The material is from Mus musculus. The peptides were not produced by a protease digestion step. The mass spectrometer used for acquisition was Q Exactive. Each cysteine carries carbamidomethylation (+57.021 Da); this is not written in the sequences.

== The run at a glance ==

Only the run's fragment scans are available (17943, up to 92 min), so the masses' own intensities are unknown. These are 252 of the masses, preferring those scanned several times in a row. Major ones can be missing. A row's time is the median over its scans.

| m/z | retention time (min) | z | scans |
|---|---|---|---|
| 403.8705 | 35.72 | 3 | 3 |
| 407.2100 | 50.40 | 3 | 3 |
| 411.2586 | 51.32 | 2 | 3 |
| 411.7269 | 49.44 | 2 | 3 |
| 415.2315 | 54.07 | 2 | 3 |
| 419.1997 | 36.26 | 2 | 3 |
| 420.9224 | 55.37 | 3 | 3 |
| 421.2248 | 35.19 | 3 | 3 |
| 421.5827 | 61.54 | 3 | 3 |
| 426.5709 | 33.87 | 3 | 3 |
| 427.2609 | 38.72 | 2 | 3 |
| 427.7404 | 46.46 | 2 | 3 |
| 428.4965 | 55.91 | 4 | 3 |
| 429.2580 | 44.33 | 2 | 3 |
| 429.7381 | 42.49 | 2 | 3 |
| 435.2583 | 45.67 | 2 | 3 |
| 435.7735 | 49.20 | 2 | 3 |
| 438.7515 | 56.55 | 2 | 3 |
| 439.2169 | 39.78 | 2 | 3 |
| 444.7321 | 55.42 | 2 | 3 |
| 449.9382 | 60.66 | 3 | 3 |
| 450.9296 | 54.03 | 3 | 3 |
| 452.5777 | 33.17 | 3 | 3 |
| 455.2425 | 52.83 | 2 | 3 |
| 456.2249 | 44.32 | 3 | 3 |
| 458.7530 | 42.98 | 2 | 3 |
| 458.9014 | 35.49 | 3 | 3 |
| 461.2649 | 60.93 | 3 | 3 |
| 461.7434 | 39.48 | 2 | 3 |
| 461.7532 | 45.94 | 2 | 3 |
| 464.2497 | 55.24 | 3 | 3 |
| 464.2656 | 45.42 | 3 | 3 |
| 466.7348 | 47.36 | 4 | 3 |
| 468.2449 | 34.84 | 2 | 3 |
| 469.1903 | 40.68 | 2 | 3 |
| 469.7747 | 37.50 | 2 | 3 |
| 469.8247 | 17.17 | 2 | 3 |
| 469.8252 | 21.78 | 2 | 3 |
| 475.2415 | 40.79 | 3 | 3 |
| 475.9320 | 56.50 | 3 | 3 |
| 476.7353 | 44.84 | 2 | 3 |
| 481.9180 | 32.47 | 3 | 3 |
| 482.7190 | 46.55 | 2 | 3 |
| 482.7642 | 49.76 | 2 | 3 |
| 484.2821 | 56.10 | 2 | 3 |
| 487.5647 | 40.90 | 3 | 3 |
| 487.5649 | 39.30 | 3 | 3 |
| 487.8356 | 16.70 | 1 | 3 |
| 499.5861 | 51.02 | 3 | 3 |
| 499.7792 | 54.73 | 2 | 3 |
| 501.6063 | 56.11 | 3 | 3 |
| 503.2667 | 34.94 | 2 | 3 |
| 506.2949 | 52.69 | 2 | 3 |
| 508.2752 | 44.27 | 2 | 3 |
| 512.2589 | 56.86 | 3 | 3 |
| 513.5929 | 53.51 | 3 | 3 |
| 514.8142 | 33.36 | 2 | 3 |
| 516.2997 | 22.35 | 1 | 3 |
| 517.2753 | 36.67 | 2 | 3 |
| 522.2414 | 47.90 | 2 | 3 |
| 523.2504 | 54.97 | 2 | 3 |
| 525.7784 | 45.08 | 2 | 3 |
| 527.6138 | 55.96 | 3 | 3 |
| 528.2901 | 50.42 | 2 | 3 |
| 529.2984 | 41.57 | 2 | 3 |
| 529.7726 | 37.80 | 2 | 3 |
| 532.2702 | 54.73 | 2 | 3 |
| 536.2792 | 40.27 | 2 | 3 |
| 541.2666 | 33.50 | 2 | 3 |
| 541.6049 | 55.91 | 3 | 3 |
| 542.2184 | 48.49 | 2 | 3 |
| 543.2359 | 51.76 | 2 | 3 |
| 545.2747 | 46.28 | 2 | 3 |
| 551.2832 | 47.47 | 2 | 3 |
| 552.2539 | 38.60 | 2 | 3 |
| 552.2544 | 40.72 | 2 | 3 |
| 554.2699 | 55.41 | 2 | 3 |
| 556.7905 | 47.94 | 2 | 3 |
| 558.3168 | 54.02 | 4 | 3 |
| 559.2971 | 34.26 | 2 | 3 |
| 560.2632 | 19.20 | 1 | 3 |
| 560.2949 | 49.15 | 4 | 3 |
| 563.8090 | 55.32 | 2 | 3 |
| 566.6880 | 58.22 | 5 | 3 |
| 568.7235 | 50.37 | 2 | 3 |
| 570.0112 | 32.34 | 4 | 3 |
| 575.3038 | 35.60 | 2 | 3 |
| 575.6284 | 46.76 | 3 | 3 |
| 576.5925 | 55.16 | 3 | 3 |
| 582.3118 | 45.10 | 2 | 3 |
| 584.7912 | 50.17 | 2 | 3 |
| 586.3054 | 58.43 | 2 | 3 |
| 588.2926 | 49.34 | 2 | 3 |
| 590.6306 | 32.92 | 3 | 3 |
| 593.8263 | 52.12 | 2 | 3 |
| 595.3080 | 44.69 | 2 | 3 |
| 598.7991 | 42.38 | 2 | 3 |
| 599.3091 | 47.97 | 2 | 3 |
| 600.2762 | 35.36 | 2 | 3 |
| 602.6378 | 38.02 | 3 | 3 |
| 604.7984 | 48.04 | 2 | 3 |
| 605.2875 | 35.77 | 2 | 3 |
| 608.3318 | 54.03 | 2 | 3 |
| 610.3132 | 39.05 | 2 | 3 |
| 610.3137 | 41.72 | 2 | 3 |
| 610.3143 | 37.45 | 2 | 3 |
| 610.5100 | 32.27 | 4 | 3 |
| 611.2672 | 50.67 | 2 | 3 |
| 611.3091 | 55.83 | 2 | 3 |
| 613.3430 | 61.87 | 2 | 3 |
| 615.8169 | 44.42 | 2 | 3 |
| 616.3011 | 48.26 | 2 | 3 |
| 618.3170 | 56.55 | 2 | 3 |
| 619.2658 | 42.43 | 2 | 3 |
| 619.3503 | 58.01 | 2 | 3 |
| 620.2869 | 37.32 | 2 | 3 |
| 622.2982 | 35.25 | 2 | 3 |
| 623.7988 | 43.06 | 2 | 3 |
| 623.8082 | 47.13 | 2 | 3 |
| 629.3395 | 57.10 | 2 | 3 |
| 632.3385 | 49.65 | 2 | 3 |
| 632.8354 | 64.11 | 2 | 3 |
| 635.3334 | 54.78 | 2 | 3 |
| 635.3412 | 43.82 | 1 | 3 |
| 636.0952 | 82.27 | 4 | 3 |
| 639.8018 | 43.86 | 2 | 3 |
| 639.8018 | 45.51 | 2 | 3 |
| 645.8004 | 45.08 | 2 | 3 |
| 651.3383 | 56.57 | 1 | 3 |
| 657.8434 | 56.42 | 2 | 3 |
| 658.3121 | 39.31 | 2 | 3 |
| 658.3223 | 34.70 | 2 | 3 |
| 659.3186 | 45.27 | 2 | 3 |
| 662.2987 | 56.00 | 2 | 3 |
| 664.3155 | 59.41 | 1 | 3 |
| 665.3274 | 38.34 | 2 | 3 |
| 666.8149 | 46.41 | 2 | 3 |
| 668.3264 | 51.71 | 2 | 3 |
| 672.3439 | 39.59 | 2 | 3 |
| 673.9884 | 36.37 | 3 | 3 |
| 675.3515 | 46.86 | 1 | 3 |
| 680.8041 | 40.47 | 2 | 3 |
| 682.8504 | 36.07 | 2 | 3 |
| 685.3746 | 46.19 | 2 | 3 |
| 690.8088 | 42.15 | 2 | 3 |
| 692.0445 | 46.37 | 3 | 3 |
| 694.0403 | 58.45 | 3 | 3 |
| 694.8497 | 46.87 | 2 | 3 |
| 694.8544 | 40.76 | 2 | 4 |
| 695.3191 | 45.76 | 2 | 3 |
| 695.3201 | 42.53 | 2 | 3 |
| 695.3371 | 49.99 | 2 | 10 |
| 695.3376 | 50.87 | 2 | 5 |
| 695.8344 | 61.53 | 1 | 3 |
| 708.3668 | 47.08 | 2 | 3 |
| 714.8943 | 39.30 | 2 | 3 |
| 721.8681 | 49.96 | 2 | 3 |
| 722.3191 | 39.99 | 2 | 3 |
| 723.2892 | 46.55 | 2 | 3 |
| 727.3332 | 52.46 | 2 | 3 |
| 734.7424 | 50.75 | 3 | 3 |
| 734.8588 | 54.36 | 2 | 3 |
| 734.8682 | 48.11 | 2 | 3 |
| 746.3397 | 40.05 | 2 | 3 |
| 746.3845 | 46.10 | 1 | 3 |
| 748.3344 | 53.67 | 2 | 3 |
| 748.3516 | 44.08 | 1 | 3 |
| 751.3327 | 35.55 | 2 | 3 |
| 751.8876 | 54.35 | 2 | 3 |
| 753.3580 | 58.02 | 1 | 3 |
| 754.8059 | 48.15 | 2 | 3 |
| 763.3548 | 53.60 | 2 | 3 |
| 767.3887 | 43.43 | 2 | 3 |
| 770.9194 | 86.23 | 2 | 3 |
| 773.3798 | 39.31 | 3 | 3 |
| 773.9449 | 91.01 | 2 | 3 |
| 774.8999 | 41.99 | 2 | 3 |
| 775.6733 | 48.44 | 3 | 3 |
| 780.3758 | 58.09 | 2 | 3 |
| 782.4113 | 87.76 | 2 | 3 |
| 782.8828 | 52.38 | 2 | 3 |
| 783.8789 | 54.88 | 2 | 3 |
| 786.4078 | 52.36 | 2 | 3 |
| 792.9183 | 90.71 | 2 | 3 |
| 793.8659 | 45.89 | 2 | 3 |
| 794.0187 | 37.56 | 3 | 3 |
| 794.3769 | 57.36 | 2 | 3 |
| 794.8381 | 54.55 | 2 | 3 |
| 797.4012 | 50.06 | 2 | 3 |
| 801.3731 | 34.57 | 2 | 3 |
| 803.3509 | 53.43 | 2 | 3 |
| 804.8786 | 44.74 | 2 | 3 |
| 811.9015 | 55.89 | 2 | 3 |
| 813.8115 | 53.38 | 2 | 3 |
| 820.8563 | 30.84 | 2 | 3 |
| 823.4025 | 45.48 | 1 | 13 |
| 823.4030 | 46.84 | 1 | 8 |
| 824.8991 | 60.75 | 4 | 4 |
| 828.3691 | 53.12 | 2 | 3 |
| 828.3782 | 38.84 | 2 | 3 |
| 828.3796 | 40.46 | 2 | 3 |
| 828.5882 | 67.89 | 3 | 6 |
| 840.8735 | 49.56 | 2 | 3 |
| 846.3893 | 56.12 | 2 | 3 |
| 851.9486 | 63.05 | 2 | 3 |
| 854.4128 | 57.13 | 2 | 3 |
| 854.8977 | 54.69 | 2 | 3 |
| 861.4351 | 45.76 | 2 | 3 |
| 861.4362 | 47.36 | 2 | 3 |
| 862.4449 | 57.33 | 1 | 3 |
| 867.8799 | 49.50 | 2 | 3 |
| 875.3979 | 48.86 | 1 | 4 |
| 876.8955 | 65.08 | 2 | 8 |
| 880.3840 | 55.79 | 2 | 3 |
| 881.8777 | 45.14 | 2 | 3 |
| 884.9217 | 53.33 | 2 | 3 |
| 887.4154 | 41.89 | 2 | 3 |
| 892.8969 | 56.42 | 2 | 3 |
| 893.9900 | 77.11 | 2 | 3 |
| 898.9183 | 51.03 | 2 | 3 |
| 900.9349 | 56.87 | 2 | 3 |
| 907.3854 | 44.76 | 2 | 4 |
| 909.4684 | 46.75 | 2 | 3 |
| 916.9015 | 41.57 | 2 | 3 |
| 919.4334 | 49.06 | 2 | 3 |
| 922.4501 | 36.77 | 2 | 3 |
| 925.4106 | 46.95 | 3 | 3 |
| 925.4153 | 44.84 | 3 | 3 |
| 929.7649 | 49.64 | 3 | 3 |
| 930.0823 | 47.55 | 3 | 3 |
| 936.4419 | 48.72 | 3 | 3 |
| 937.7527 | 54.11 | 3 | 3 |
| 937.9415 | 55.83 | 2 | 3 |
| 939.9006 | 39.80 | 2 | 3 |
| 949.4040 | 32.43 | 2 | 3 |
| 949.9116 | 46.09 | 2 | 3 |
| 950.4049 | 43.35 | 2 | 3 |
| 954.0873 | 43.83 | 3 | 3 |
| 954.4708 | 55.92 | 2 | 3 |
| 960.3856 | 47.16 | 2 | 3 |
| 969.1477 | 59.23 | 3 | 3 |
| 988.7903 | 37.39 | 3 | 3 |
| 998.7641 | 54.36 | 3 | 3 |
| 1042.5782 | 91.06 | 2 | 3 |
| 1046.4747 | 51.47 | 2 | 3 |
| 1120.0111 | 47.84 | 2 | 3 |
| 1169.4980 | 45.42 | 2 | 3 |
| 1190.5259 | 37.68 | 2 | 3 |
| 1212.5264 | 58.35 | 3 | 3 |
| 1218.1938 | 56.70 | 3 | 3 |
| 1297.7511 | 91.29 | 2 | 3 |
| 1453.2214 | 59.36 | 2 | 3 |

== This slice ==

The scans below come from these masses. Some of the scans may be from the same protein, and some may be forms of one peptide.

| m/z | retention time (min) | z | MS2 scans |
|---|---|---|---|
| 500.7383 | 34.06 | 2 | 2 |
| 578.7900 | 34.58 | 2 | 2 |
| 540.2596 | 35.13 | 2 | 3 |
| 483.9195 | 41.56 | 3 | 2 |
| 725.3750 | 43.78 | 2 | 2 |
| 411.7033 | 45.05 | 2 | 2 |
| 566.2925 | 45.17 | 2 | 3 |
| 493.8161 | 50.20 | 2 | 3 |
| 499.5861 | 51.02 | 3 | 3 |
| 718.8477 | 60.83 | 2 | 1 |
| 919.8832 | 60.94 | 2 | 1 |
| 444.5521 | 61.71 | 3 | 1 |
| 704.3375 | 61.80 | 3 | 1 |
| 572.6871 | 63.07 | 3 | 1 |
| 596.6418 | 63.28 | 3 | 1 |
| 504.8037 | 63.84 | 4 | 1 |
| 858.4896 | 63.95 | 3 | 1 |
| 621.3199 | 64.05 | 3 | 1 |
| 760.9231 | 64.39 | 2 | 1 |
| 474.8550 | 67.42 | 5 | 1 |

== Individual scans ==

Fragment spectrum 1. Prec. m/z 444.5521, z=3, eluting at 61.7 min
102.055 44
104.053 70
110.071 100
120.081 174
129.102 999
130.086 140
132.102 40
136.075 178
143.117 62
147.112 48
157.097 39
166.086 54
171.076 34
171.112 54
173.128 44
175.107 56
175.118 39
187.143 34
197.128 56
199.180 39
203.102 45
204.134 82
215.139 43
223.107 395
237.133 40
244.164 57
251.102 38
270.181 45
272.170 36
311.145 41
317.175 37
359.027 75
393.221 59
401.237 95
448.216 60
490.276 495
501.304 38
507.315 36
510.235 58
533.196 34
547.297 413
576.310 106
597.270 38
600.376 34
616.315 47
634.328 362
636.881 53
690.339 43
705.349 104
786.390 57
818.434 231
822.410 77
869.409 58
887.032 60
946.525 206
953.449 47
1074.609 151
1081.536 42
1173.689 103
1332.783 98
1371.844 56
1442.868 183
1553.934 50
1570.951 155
Fragment matches: imm M (104.053), imm F (120.081), imm Y (136.075), y1+ (166.086), a2+ (223.107), b2+ (251.102), y3+ (393.221), y4+ (490.276), b4+ (510.235), y5+ (547.297), b5+ (597.270), y6-H2O+ (616.315), y6+ (634.328), y8+ (822.410), y9+ (953.449), y10+ (1081.536)
ID: SYKMSTSGPRAF
Conf.: 99%
Close rivals: -
Protein: Keratin, type II cytoskeletal 8 (Krt8, P11679) (or a close relative)

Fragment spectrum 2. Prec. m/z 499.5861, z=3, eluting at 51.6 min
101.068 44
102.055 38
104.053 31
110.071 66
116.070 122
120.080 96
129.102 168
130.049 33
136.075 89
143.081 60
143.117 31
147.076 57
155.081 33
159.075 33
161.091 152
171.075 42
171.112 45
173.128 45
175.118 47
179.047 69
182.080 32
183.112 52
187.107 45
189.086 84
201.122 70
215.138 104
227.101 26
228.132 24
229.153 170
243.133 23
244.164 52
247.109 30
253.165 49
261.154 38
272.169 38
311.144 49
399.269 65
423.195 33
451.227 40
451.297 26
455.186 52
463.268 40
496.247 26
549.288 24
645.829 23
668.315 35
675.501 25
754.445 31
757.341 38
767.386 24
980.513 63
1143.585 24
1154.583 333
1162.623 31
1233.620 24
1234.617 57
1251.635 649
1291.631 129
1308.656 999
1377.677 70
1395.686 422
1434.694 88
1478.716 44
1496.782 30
Fragment matches: imm F (120.080), GP internal (155.081), a2+ (161.091), b2-H2O+ (171.075), IS-CO internal (173.128), y1+ (175.118), IS-H2O internal (183.112), b2+ (189.086), IS internal (201.122), y4+ (496.247), y10++ (549.288), y13-H2O++ (645.829), y7+ (757.341), y11+ (1154.583), y12-H2O+ (1233.620), y12-NH3+ (1234.617), y12+ (1251.635), y13-NH3+ (1291.631), y13+ (1308.656), y14-H2O+ (1377.677), y14+ (1395.686)
ID: TSGPGARISSSSFSR
Conf.: 99%
Close rivals: -
Protein: Keratin, type II cytoskeletal 8 (Krt8, P11679) (or a close relative)

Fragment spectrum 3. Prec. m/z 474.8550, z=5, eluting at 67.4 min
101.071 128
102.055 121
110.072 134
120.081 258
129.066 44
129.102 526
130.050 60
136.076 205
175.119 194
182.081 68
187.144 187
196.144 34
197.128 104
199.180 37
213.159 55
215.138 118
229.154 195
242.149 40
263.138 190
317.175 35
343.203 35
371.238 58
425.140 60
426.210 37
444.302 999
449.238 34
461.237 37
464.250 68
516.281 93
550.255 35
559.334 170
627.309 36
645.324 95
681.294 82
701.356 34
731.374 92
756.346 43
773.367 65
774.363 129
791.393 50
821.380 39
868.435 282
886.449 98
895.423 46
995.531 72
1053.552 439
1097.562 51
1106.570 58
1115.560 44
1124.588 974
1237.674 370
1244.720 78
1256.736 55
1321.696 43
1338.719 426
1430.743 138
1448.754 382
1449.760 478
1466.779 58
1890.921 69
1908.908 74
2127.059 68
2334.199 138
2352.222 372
Fragment matches: a1+ (101.071), imm E (102.055), imm H (110.072), AG internal (129.066), imm Y (136.076), y1+ (175.119), TL-CO internal (187.144), TL-H2O internal (197.128), TL internal (215.138), b2+ (242.149), HGDD internal (425.140), y7-NH3++ (426.210), y3+ (444.302), b4-NH3+ (516.281), y4+ (559.334), b5-NH3+ (645.324), y6+ (731.374), b6-NH3+ (774.363), b6+ (791.393), y7+ (868.435), y9+ (1053.552), y10-H2O+ (1106.570), b9-H2O+ (1115.560), y10+ (1124.588), y11+ (1237.674), y12-NH3+ (1321.696), y12+ (1338.719), y13-H2O+ (1448.754), y13-NH3+ (1449.760), y13+ (1466.779)
ID: QIKYEELQTLAGKHGDDLRR
Conf.: 99%
Close rivals: -
Protein: Keratin, type II cytoskeletal 8 (Krt8, P11679) (or a close relative)

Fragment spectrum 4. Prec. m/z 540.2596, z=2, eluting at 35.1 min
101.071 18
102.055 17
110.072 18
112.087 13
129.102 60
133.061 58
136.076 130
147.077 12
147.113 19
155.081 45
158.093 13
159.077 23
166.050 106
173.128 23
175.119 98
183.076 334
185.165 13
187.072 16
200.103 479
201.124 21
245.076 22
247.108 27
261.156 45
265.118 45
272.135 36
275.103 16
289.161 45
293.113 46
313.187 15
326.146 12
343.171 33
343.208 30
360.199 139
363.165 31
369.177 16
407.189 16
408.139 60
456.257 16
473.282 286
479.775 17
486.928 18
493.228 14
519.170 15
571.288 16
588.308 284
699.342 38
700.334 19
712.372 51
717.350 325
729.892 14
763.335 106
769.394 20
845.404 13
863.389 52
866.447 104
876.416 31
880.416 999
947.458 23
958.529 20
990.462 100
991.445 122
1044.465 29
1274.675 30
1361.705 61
Fragment matches: imm Q (101.071), imm E (102.055), imm R-NH3 (112.087), imm Y (136.076), y1-NH3+ (158.093), y1+ (175.119), b2-NH3+ (183.076), b2+ (200.103), ED internal (245.076), YE-CO internal (265.118), y2-NH3+ (272.135), YE-H2O internal (275.103), y2+ (289.161), YE internal (293.113), y3-NH3+ (343.171), y3+ (360.199), b3+ (363.165), YED internal (408.139), y4-NH3+ (456.257), y4+ (473.282), y5+ (588.308), y6-H2O+ (699.342), y6+ (717.350), y7-NH3+ (863.389), y7+ (880.416), y8-H2O+ (990.462), y8-NH3+ (991.445)
ID: AQYEDIANR
Conf.: 99%
Close rivals: -
Protein: Keratin, type II cytoskeletal 8 (Krt8, P11679) (or a close relative)

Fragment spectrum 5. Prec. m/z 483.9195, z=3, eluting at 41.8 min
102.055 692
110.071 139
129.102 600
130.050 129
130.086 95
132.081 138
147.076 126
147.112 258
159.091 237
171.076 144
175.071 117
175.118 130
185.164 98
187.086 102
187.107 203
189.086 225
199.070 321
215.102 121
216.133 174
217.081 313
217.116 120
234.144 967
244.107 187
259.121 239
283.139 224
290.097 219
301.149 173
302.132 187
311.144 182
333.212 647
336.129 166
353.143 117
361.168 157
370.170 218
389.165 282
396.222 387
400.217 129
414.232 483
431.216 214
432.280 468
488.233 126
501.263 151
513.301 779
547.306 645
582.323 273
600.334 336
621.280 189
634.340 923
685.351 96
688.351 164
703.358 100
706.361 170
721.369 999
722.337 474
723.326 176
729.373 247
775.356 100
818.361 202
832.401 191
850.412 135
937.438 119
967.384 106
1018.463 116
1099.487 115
Fragment matches: imm E (102.055), y1-H2O+ (129.102), y1-NH3+ (130.086), SS-CO internal (147.076), y1+ (147.112), SS internal (175.071), VS internal (187.107), SE-CO internal (189.086), SE-H2O internal (199.070), DV internal (215.102), y2-H2O+ (216.133), SE internal (217.081), y2-NH3+ (217.116), y2+ (234.144), b3-H2O+ (283.139), SSD internal (290.097), b3+ (301.149), SDV internal (302.132), y3+ (333.212), SSDV internal (389.165), b4-H2O+ (396.222), b4+ (414.232), y4+ (432.280), b5+ (513.301), y5+ (547.306), b6-H2O+ (582.323), b6+ (600.334), y6+ (634.340), y7-H2O+ (703.358), y7+ (721.369), b7+ (729.373), y8-H2O+ (832.401), y8+ (850.412), y9+ (937.438), b10+ (1018.463)
ID: DGKLVSESSDVVSK
Conf.: 99%
Close rivals: -
Protein: Keratin, type II cytoskeletal 8 (Krt8, P11679) (or a close relative)

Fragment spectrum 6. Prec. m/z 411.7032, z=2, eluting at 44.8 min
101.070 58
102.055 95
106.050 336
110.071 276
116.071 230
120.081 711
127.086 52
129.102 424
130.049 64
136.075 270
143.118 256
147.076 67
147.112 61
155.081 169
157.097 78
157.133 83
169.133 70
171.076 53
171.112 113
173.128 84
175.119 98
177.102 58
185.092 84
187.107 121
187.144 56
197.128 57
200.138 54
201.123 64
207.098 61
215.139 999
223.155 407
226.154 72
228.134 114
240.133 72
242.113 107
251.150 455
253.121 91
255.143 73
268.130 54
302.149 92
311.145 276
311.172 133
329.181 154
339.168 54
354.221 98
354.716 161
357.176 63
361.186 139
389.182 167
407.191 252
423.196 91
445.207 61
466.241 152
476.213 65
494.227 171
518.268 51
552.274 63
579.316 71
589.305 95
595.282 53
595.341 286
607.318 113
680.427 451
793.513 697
Fragment matches: y1+ (106.050), imm F (120.081), a3+ (200.138), b3+ (228.134), SPG internal (242.113), y2+ (253.121), PGF internal (302.149), b4-H2O+ (311.172), b4+ (329.181), y4-H2O+ (389.182), y4+ (407.191), y5-H2O+ (476.213), y5+ (494.227), b7-H2O+ (552.274), y6+ (595.282)
ID: GGLTSPGFS
Conf.: 99%
Close rivals: -
Protein: Keratin, type II cytoskeletal 8 (Krt8, P11679) (or a close relative)

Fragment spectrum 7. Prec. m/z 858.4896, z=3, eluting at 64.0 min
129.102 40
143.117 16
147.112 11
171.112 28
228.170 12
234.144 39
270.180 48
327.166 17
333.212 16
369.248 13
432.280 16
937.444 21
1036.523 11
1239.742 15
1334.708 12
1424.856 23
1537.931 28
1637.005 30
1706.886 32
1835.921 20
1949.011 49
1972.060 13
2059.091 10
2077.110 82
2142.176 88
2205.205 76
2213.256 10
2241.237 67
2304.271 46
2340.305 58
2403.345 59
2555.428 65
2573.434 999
Relative to scan 5, the neutral mass is about 1123.71 Da heavier. Shared peaks include scan 5's y1+, y2+, y3+, y4+ and y9+. Moved by the same mass: scan 5's b3+ to 1424.856 (b13+ here), b4+ to 1537.931 (b14+ here), b5+ to 1637.005 (b15+ here), b10+ to 2142.176 (b20+ here).
Fragment matches: y1-H2O+ (129.102), a2+ (143.117), y1+ (147.112), b2+ (171.112), VK internal (228.170), y2+ (234.144), b3+ (270.180), y3+ (333.212), b4+ (369.248), y4+ (432.280), y9+ (937.444), b11+ (1239.742), y13+ (1334.708), b13+ (1424.856), b14+ (1537.931), b15+ (1637.005), y16+ (1706.886), y17+ (1835.921), y18+ (1949.011), y19-H2O+ (2059.091), y19+ (2077.110), b20+ (2142.176), y20+ (2205.205), a21+ (2213.256), b21+ (2241.237), y21+ (2304.271), b22+ (2340.305), y22+ (2403.345), p+ (2573.434)
ID: AVVVKKIETRDGKLVSESSDVVSK
Conf.: 99%
Close rivals: -
Protein: Keratin, type II cytoskeletal 8 (Krt8, P11679) (or a close relative)

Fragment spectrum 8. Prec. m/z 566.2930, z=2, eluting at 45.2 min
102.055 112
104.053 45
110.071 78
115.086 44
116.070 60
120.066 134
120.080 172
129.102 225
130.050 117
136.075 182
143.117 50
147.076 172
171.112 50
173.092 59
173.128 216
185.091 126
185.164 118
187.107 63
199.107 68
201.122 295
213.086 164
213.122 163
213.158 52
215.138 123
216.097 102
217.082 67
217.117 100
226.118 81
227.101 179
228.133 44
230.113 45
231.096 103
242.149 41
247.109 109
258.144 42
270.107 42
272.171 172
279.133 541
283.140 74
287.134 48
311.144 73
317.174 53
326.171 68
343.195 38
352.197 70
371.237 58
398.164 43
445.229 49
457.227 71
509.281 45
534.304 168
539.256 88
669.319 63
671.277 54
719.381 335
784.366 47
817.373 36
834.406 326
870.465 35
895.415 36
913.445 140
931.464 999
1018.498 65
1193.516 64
Fragment matches: imm Y (136.075), a2+ (173.128), b2+ (201.122), PDG internal (270.107), y2+ (272.171), y3+ (371.237), PDGQ internal (398.164), y8-H2O++ (457.227), y4+ (534.304), y6+ (719.381), y7-NH3+ (817.373), y7+ (834.406), y8-H2O+ (913.445), y8+ (931.464), y9+ (1018.498)
ID: LSPDGQYVPR
Conf.: 99%
Close rivals: -
Protein: Anterior gradient protein 2 homolog (Agr2, O88312) (or a close relative)

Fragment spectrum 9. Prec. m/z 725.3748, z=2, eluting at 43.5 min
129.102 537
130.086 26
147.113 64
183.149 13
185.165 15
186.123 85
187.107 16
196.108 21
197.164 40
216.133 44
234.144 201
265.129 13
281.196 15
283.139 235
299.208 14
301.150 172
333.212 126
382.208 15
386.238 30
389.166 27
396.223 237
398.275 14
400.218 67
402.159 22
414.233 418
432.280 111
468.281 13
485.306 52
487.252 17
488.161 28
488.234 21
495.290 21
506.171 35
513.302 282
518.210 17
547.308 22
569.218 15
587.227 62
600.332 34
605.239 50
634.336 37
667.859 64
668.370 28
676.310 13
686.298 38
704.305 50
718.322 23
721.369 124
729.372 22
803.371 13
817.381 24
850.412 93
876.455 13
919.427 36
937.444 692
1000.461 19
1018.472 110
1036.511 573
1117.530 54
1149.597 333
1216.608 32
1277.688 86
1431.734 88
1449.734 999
The same neutral mass as scan 5, at another charge, but 2 min later. Recurring here: that scan's y2+, y3+, y4+, y5+, y6+, y7+, y8+ and y9+.
Fragment matches: y1-H2O+ (129.102), y1-NH3+ (130.086), y1+ (147.113), GK internal (186.123), VS internal (187.107), y2-H2O+ (216.133), y2+ (234.144), b3-H2O+ (283.139), GKL internal (299.208), b3+ (301.150), y3+ (333.212), a4+ (386.238), SSDV internal (389.166), b4-H2O+ (396.223), GKLV internal (398.275), b4+ (414.233), y4+ (432.280), a5+ (485.306), b5-H2O+ (495.290), b5+ (513.302), y5+ (547.308), b6+ (600.332), y6+ (634.336), y13++ (667.859), y7+ (721.369), b7+ (729.372), y8+ (850.412), y9-H2O+ (919.427), y9+ (937.444), b10-H2O+ (1000.461), b10+ (1018.472), y10+ (1036.511), b11+ (1117.530), y11+ (1149.597), b12+ (1216.608), y12+ (1277.688), p+ (1449.734)
ID: DGKLVSESSDVVSK
Conf.: 99%
Close rivals: -
Protein: Keratin, type II cytoskeletal 8 (Krt8, P11679) (or a close relative)

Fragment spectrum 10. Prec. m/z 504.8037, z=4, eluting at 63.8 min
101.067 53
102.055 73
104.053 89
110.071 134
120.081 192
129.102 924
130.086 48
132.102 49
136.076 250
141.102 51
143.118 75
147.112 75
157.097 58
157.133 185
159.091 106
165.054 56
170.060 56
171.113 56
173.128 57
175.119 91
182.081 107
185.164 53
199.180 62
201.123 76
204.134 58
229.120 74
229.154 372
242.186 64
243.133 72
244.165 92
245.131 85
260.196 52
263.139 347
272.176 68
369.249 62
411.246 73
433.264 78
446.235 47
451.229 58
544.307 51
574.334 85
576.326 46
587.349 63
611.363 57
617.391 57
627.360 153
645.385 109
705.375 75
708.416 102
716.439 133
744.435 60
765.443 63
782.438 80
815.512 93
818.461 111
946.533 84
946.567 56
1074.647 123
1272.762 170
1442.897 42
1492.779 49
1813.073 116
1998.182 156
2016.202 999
Fragment matches: imm E (102.055), y1-H2O+ (129.102), y1-NH3+ (130.086), y1+ (147.112), y4+++ (159.091), y2+ (204.134), b4+ (446.235), b5+ (574.334), y10++ (587.349), b6-H2O+ (627.360), a7+ (716.439), b7+ (744.435), y8+ (946.533), y11+ (1272.762), b16+ (1813.073), p+ (2016.202)
ID: SRTTKAVVVKKIETRDGK
Conf.: 99%
Close rivals: -
Protein: Keratin, type II cytoskeletal 8 (Krt8, P11679) (or a close relative)

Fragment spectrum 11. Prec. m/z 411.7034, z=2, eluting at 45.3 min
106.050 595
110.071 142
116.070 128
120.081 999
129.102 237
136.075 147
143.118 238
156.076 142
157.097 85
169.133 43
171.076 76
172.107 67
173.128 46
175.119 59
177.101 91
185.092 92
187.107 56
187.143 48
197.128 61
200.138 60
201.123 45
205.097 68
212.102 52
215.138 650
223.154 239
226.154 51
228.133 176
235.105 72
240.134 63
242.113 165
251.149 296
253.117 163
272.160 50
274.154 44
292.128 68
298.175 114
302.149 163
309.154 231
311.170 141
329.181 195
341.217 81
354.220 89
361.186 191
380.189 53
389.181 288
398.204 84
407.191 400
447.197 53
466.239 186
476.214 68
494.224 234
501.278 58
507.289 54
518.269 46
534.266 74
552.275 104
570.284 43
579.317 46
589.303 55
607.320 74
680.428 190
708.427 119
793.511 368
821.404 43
The same precursor as scan 6. Shared peaks include scan 6's b3+, b4+, y1+, y2+, y4+ and y5+.
Fragment matches: y1+ (106.050), imm F (120.081), a3+ (200.138), b3+ (228.133), y2-H2O+ (235.105), SPG internal (242.113), y2+ (253.117), GLT internal (272.160), y3-H2O+ (292.128), PGF internal (302.149), b4-H2O+ (311.170), b4+ (329.181), y4-H2O+ (389.181), b5-H2O+ (398.204), y4+ (407.191), y5-H2O+ (476.214), y5+ (494.224), b7-H2O+ (552.275), b7+ (570.284)
ID: GGLTSPGFS
Conf.: 99%
Close rivals: -
Protein: Keratin, type II cytoskeletal 8 (Krt8, P11679) (or a close relative)

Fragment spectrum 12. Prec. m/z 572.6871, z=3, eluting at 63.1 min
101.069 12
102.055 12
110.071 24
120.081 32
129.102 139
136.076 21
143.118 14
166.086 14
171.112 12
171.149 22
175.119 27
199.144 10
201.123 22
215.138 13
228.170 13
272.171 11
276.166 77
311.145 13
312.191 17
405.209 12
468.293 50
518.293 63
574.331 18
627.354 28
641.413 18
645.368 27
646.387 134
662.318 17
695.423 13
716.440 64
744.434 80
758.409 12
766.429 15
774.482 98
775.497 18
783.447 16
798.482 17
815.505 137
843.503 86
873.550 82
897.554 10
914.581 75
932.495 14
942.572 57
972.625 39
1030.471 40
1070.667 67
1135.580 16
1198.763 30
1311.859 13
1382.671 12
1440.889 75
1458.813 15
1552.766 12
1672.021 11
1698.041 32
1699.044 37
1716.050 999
Against scan 10, this peptide measures about 300.15 Da lighter. Recurring here: scan 10's b5+ and b7+. Moved by the same mass: scan 10's y8+ to 646.387 (y5+ here), y11+ to 972.625 (y8+ here).
Fragment matches: imm E (102.055), y1+ (175.119), y2+ (276.166), y3+ (405.209), y4+ (518.293), b5+ (574.331), b6-H2O+ (627.354), b6+ (645.368), y5+ (646.387), a7+ (716.440), b7+ (744.434), y6+ (774.482), a8+ (815.505), b8+ (843.503), y7+ (873.550), a9+ (914.581), b9+ (942.572), y8+ (972.625), b10+ (1070.667), b11+ (1198.763), b13+ (1440.889), p+ (1716.050)
ID: SRTTKAVVVKKIETR
Conf.: 99%
Close rivals: -
Protein: Keratin, type II cytoskeletal 8 (Krt8, P11679) (or a close relative)

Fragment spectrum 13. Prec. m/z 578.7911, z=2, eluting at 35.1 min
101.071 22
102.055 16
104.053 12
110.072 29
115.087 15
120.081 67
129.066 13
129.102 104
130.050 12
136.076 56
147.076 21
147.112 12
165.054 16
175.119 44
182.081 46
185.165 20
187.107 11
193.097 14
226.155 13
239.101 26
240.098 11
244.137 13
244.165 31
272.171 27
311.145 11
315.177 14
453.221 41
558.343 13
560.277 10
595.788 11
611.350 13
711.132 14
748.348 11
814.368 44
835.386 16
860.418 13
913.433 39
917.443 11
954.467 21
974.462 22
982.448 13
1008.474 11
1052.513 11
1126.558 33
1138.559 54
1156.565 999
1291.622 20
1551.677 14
Fragment matches: imm F (120.081), y1+ (175.119), b2+ (244.137), b8+ (748.348), y8+ (814.368), b9+ (835.386), y9+ (913.433), b10+ (982.448), y10-NH3+ (1052.513), p+ (1156.565)
ID: SRVGSSSSSFR
Conf.: 85%
Close rivals: -
Protein: Keratin, type II cytoskeletal 8 (Krt8, P11679) (or a close relative)

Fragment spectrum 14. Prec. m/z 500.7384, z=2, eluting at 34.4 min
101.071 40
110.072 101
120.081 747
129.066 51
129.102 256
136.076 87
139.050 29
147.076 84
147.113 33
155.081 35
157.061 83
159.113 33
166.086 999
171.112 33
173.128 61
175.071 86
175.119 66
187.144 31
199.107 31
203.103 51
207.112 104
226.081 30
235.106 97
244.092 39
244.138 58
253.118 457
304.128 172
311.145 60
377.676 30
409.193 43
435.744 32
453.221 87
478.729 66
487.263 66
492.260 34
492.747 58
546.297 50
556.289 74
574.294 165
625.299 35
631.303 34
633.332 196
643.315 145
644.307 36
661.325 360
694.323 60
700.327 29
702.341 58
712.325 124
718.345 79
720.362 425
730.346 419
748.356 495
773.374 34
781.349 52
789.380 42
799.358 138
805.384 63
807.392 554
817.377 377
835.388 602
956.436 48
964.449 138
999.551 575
Compared with scan 13, the neutral mass is about 156.11 Da lighter. Recurring here: scan 13's b2+, b8+ and b9+.
Fragment matches: imm F (120.081), SS-CO internal (147.076), SS-H2O internal (157.061), y1+ (166.086), SS internal (175.071), y2-H2O+ (235.106), b2+ (244.138), y2+ (253.118), b9-H2O++ (409.193), b5+ (487.263), a6+ (546.297), b6+ (574.294), a7+ (633.332), b7-H2O+ (643.315), b7+ (661.325), a8+ (720.362), b8-H2O+ (730.346), b8+ (748.356), a9+ (807.392), b9-H2O+ (817.377), b9+ (835.388)
ID: SRVGSSSSSF
Conf.: 99%
Close rivals: -
Protein: Keratin, type II cytoskeletal 8 (Krt8, P11679) (or a close relative)

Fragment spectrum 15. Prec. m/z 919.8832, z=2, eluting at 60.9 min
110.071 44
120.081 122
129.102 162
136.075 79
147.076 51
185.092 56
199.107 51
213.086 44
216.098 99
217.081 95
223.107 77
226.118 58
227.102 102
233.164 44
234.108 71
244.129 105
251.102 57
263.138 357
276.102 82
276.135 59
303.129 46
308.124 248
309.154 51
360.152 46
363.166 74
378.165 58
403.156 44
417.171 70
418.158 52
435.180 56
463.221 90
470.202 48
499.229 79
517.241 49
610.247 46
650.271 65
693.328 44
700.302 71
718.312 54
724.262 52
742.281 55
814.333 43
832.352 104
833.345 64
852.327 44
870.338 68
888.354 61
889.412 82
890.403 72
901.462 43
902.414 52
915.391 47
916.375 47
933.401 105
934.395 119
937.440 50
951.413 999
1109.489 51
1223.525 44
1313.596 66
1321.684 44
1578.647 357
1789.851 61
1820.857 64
Fragment matches: imm F (120.081), imm Y (136.075), y2-H2O+ (216.098), y2-NH3+ (217.081), a2+ (223.107), QP internal (226.118), y2+ (234.108), b2+ (251.102), GMS internal (276.102), FQ internal (276.135), y3-H2O+ (303.129), b3+ (308.124), y4-H2O+ (360.152), SFQ internal (363.166), y4+ (378.165), y5-H2O+ (417.171), y5-NH3+ (418.158), y5+ (435.180), PGFGSA internal (517.241), y8+ (650.271), b7-H2O+ (742.281), b8-H2O+ (870.338), b8+ (888.354), y11-H2O+ (933.401), y11-NH3+ (934.395), y11+ (951.413)
ID: SYGMSSFQPGFGSAGGSNT
Conf.: 90%
Close rivals: -
Protein: Keratin, type II cytoskeletal 8 (Krt8, P11679) (or a close relative)

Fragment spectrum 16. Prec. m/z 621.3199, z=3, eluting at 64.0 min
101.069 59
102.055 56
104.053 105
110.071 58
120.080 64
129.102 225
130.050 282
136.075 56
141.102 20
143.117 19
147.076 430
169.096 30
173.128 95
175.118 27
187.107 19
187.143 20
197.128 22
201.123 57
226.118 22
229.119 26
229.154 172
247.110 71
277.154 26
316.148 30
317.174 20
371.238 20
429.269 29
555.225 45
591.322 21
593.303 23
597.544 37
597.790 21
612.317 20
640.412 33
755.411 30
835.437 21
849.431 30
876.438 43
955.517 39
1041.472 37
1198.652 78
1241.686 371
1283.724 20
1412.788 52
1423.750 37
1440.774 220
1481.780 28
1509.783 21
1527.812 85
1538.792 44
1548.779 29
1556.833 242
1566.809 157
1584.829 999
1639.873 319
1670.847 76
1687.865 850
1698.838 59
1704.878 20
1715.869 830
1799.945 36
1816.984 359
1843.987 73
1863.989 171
Fragment matches: imm E (102.055), imm M (104.053), y1-NH3+ (130.050), y1+ (147.076), b10-NH3++ (591.322), b5+ (640.412), b15-H2O++ (849.431), b8+ (955.517), b10+ (1198.652), a12+ (1412.788), b12-NH3+ (1423.750), b12+ (1440.774), b13+ (1527.812), a14+ (1556.833), b14-H2O+ (1566.809), b14+ (1584.829), a15+ (1687.865), b15-NH3+ (1698.838), b15+ (1715.869)
ID: RKLLEGEESRLESGMQ
Conf.: 90%
Close rivals: -
Protein: Keratin, type II cytoskeletal 8 (Krt8, P11679) (or a close relative)

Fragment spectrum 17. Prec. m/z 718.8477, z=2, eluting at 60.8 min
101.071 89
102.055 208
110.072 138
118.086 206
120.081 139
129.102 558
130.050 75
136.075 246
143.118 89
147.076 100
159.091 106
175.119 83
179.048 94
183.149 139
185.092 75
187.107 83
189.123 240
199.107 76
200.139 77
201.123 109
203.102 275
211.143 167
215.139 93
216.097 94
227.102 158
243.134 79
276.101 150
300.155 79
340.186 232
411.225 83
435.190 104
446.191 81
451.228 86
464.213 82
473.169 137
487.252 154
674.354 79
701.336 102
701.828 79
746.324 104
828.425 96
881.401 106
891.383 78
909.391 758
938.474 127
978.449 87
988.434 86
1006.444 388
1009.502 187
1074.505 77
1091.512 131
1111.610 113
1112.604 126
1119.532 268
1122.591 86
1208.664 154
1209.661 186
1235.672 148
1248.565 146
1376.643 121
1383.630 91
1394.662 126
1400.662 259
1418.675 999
Fragment matches: imm E (102.055), y1+ (118.086), imm Y (136.075), y2+ (189.123), y3-H2O+ (300.155), PLE internal (340.186), PLEA internal (411.225), b5+ (446.191), KGDY internal (464.213), y9-H2O++ (487.252), b8+ (746.324), a9+ (881.401), b9-H2O+ (891.383), b9+ (909.391), a10+ (978.449), b10-H2O+ (988.434), b10+ (1006.444), b11+ (1119.532), b12+ (1248.565)
ID: SGETAKGDYPLEAV
Conf.: 99%
Close rivals: -
Protein: Pyruvate kinase PKM (Pkm, P52480)

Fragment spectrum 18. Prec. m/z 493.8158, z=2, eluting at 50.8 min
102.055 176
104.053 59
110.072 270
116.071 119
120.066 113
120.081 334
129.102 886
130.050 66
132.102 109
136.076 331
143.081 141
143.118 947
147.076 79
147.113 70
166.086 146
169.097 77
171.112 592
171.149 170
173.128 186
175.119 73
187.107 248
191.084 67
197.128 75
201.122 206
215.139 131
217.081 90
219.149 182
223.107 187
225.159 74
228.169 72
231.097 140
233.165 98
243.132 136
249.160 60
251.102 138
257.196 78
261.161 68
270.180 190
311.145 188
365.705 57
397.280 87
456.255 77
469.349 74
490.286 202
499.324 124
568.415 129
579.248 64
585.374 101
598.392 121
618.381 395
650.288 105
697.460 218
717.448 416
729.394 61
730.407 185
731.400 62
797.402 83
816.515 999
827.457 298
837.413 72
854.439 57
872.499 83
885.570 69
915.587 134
Relative to scan 7, the neutral mass is about 1586.83 Da lighter. Shared peaks include that scan's b2+ and b3+. Moved by the same mass: that scan's y19+ to 490.286 (y4+ here), y20+ to 618.381 (y5+ here), y21+ to 717.448 (y6+ here), y22+ to 816.515 (y7+ here).
Fragment matches: y1-H2O+ (102.055), y1+ (120.066), a2+ (143.118), b2+ (171.112), y2-H2O+ (231.097), b3+ (270.180), VKKI internal (469.349), y4+ (490.286), KKIE internal (499.324), y5+ (618.381), y6+ (717.448), y7+ (816.515), y8+ (915.587)
ID: AVVVKKIET
Conf.: 99%
Close rivals: -
Protein: Keratin, type II cytoskeletal 8 (Krt8, P11679) (or a close relative)

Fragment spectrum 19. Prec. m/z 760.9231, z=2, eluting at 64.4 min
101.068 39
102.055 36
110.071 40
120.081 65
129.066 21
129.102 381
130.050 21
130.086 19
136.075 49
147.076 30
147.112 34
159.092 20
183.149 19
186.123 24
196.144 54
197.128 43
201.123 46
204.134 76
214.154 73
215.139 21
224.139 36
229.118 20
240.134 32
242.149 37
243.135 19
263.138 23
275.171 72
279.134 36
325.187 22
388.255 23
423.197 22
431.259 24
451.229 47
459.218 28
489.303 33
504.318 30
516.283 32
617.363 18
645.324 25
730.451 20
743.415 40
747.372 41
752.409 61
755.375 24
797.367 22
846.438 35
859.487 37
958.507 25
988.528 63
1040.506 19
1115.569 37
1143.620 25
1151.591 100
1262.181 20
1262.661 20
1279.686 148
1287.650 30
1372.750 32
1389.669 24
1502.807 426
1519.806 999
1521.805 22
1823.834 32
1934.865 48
Compared with scan 3, the neutral mass is about 849.41 Da lighter. The peaks in common include that scan's b2+. Shifted by that mass: that scan's y12+ to 489.303 (y5+ here), y13+ to 617.363 (y6+ here).
Fragment matches: imm E (102.055), y1-H2O+ (129.102), y1-NH3+ (130.086), imm Y (136.075), y1+ (147.112), y2-H2O+ (186.123), y2+ (204.134), a2+ (214.154), b2-H2O+ (224.139), b2+ (242.149), y3+ (275.171), y4+ (388.255), y5+ (489.303), b4-NH3+ (516.283), y6+ (617.363), b5-NH3+ (645.324), y7+ (730.451), p-NH3++ (752.409), y8+ (859.487), y9+ (988.528), b9-H2O+ (1115.569), y10+ (1151.591), y11-NH3+ (1262.661), y11+ (1279.686)
ID: QIKYEELQTLAGK
Conf.: 99%
Close rivals: -
Protein: Keratin, type II cytoskeletal 8 (Krt8, P11679) (or a close relative)

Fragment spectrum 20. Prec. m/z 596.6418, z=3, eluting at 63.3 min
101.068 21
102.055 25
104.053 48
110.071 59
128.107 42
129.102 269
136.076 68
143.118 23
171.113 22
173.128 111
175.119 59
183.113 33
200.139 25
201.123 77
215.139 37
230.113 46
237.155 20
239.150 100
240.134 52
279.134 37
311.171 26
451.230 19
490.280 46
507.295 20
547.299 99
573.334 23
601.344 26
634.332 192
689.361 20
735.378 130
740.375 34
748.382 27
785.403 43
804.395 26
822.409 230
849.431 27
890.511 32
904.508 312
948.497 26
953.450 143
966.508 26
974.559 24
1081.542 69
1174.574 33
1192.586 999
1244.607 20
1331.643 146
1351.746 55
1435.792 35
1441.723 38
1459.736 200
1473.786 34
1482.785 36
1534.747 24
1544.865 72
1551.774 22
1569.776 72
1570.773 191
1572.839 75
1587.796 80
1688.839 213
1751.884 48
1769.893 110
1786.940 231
Against scan 1, the neutral mass is about 456.27 Da heavier. Shared peaks include scan 1's y4+, y5+, y6+, y8+, y9+ and y10+. Moved by the same mass: scan 1's b4+ to 966.508 (b8+ here).
Fragment matches: imm M (104.053), imm Y (136.076), a2+ (173.128), b2-H2O+ (183.113), b2+ (201.123), TQ internal (230.113), b3-H2O+ (311.171), y4+ (490.280), KSYK internal (507.295), y5+ (547.299), y6+ (634.332), b6-H2O+ (689.361), y7+ (735.378), y8-H2O+ (804.395), y8+ (822.409), b8-H2O+ (948.497), y9+ (953.450), b8+ (966.508), y10+ (1081.542), y11+ (1244.607), y12+ (1331.643), y13-H2O+ (1441.723), y13+ (1459.736), y14-H2O+ (1569.776), y14-NH3+ (1570.773), y14+ (1587.796), y15+ (1688.839)
ID: VTQKSYKMSTSGPRAF
Conf.: 99%
Close rivals: -
Protein: Keratin, type II cytoskeletal 8 (Krt8, P11679) (or a close relative)

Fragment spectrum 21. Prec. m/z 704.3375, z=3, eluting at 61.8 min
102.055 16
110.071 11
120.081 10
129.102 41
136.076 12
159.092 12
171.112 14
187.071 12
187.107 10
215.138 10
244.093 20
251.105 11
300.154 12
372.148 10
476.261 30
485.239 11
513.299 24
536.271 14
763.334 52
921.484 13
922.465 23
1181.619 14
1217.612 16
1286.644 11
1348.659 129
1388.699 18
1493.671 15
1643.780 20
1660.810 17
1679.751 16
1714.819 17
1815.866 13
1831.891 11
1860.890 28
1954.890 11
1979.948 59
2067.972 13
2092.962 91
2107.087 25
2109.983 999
Fragment matches: imm E (102.055), imm Y (136.076), y2+ (251.105), b6+ (763.334), y12+ (1348.659), b14-NH3+ (1643.780), b14+ (1660.810), b15-NH3+ (1714.819), b16+ (1860.890), y17+ (1954.890)
ID: RAQYEDIANRSRAEAETM
Conf.: 90%
Close rivals: -
Protein: Keratin, type II cytoskeletal 8 (Krt8, P11679) (or a close relative)

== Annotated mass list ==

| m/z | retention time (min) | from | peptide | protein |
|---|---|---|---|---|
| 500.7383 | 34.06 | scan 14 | SRVGSSSSSF | Krt8 (or a close relative) |
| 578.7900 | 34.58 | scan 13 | SRVGSSSSSFR | Krt8 (or a close relative) |
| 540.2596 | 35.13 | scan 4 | AQYEDIANR | Krt8 (or a close relative) |
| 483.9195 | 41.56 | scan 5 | DGKLVSESSDVVSK | Krt8 (or a close relative) |
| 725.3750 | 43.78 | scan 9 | DGKLVSESSDVVSK | Krt8 (or a close relative) |
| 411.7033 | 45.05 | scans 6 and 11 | GGLTSPGFS | Krt8 (or a close relative) |
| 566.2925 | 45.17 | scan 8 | LSPDGQYVPR | Agr2 (or a close relative) |
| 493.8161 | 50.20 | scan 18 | AVVVKKIET | Krt8 (or a close relative) |
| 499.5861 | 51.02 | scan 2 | TSGPGARISSSSFSR | Krt8 (or a close relative) |
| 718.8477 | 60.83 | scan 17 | SGETAKGDYPLEAV | Pkm |
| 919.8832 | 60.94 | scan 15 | SYGMSSFQPGFGSAGGSNT | Krt8 (or a close relative) |
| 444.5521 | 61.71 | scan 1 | SYKMSTSGPRAF | Krt8 (or a close relative) |
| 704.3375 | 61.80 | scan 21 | RAQYEDIANRSRAEAETM | Krt8 (or a close relative) |
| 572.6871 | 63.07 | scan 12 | SRTTKAVVVKKIETR | Krt8 (or a close relative) |
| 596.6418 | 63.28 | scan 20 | VTQKSYKMSTSGPRAF | Krt8 (or a close relative) |
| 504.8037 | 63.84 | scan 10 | SRTTKAVVVKKIETRDGK | Krt8 (or a close relative) |
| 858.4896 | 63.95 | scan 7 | AVVVKKIETRDGKLVSESSDVVSK | Krt8 (or a close relative) |
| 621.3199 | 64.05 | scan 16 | RKLLEGEESRLESGMQ | Krt8 (or a close relative) |
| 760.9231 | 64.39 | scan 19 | QIKYEELQTLAGK | Krt8 (or a close relative) |
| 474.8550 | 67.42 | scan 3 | QIKYEELQTLAGKHGDDLRR | Krt8 (or a close relative) |

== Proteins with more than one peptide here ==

- Scans 1, 2, 3, 4, 5, 6, 7, 9, 10, 11, 12, 13, 14, 15, 16, 18, 19, 20 and 21: 17 peptides of Keratin, type II cytoskeletal 8 (Krt8, P11679). These scans cover residues 5-20, 26-49, 270-287, 289-308, 398-413, 434-460 and 462-490 of its 490 residues. 1 of the peptides could also come from a close relative.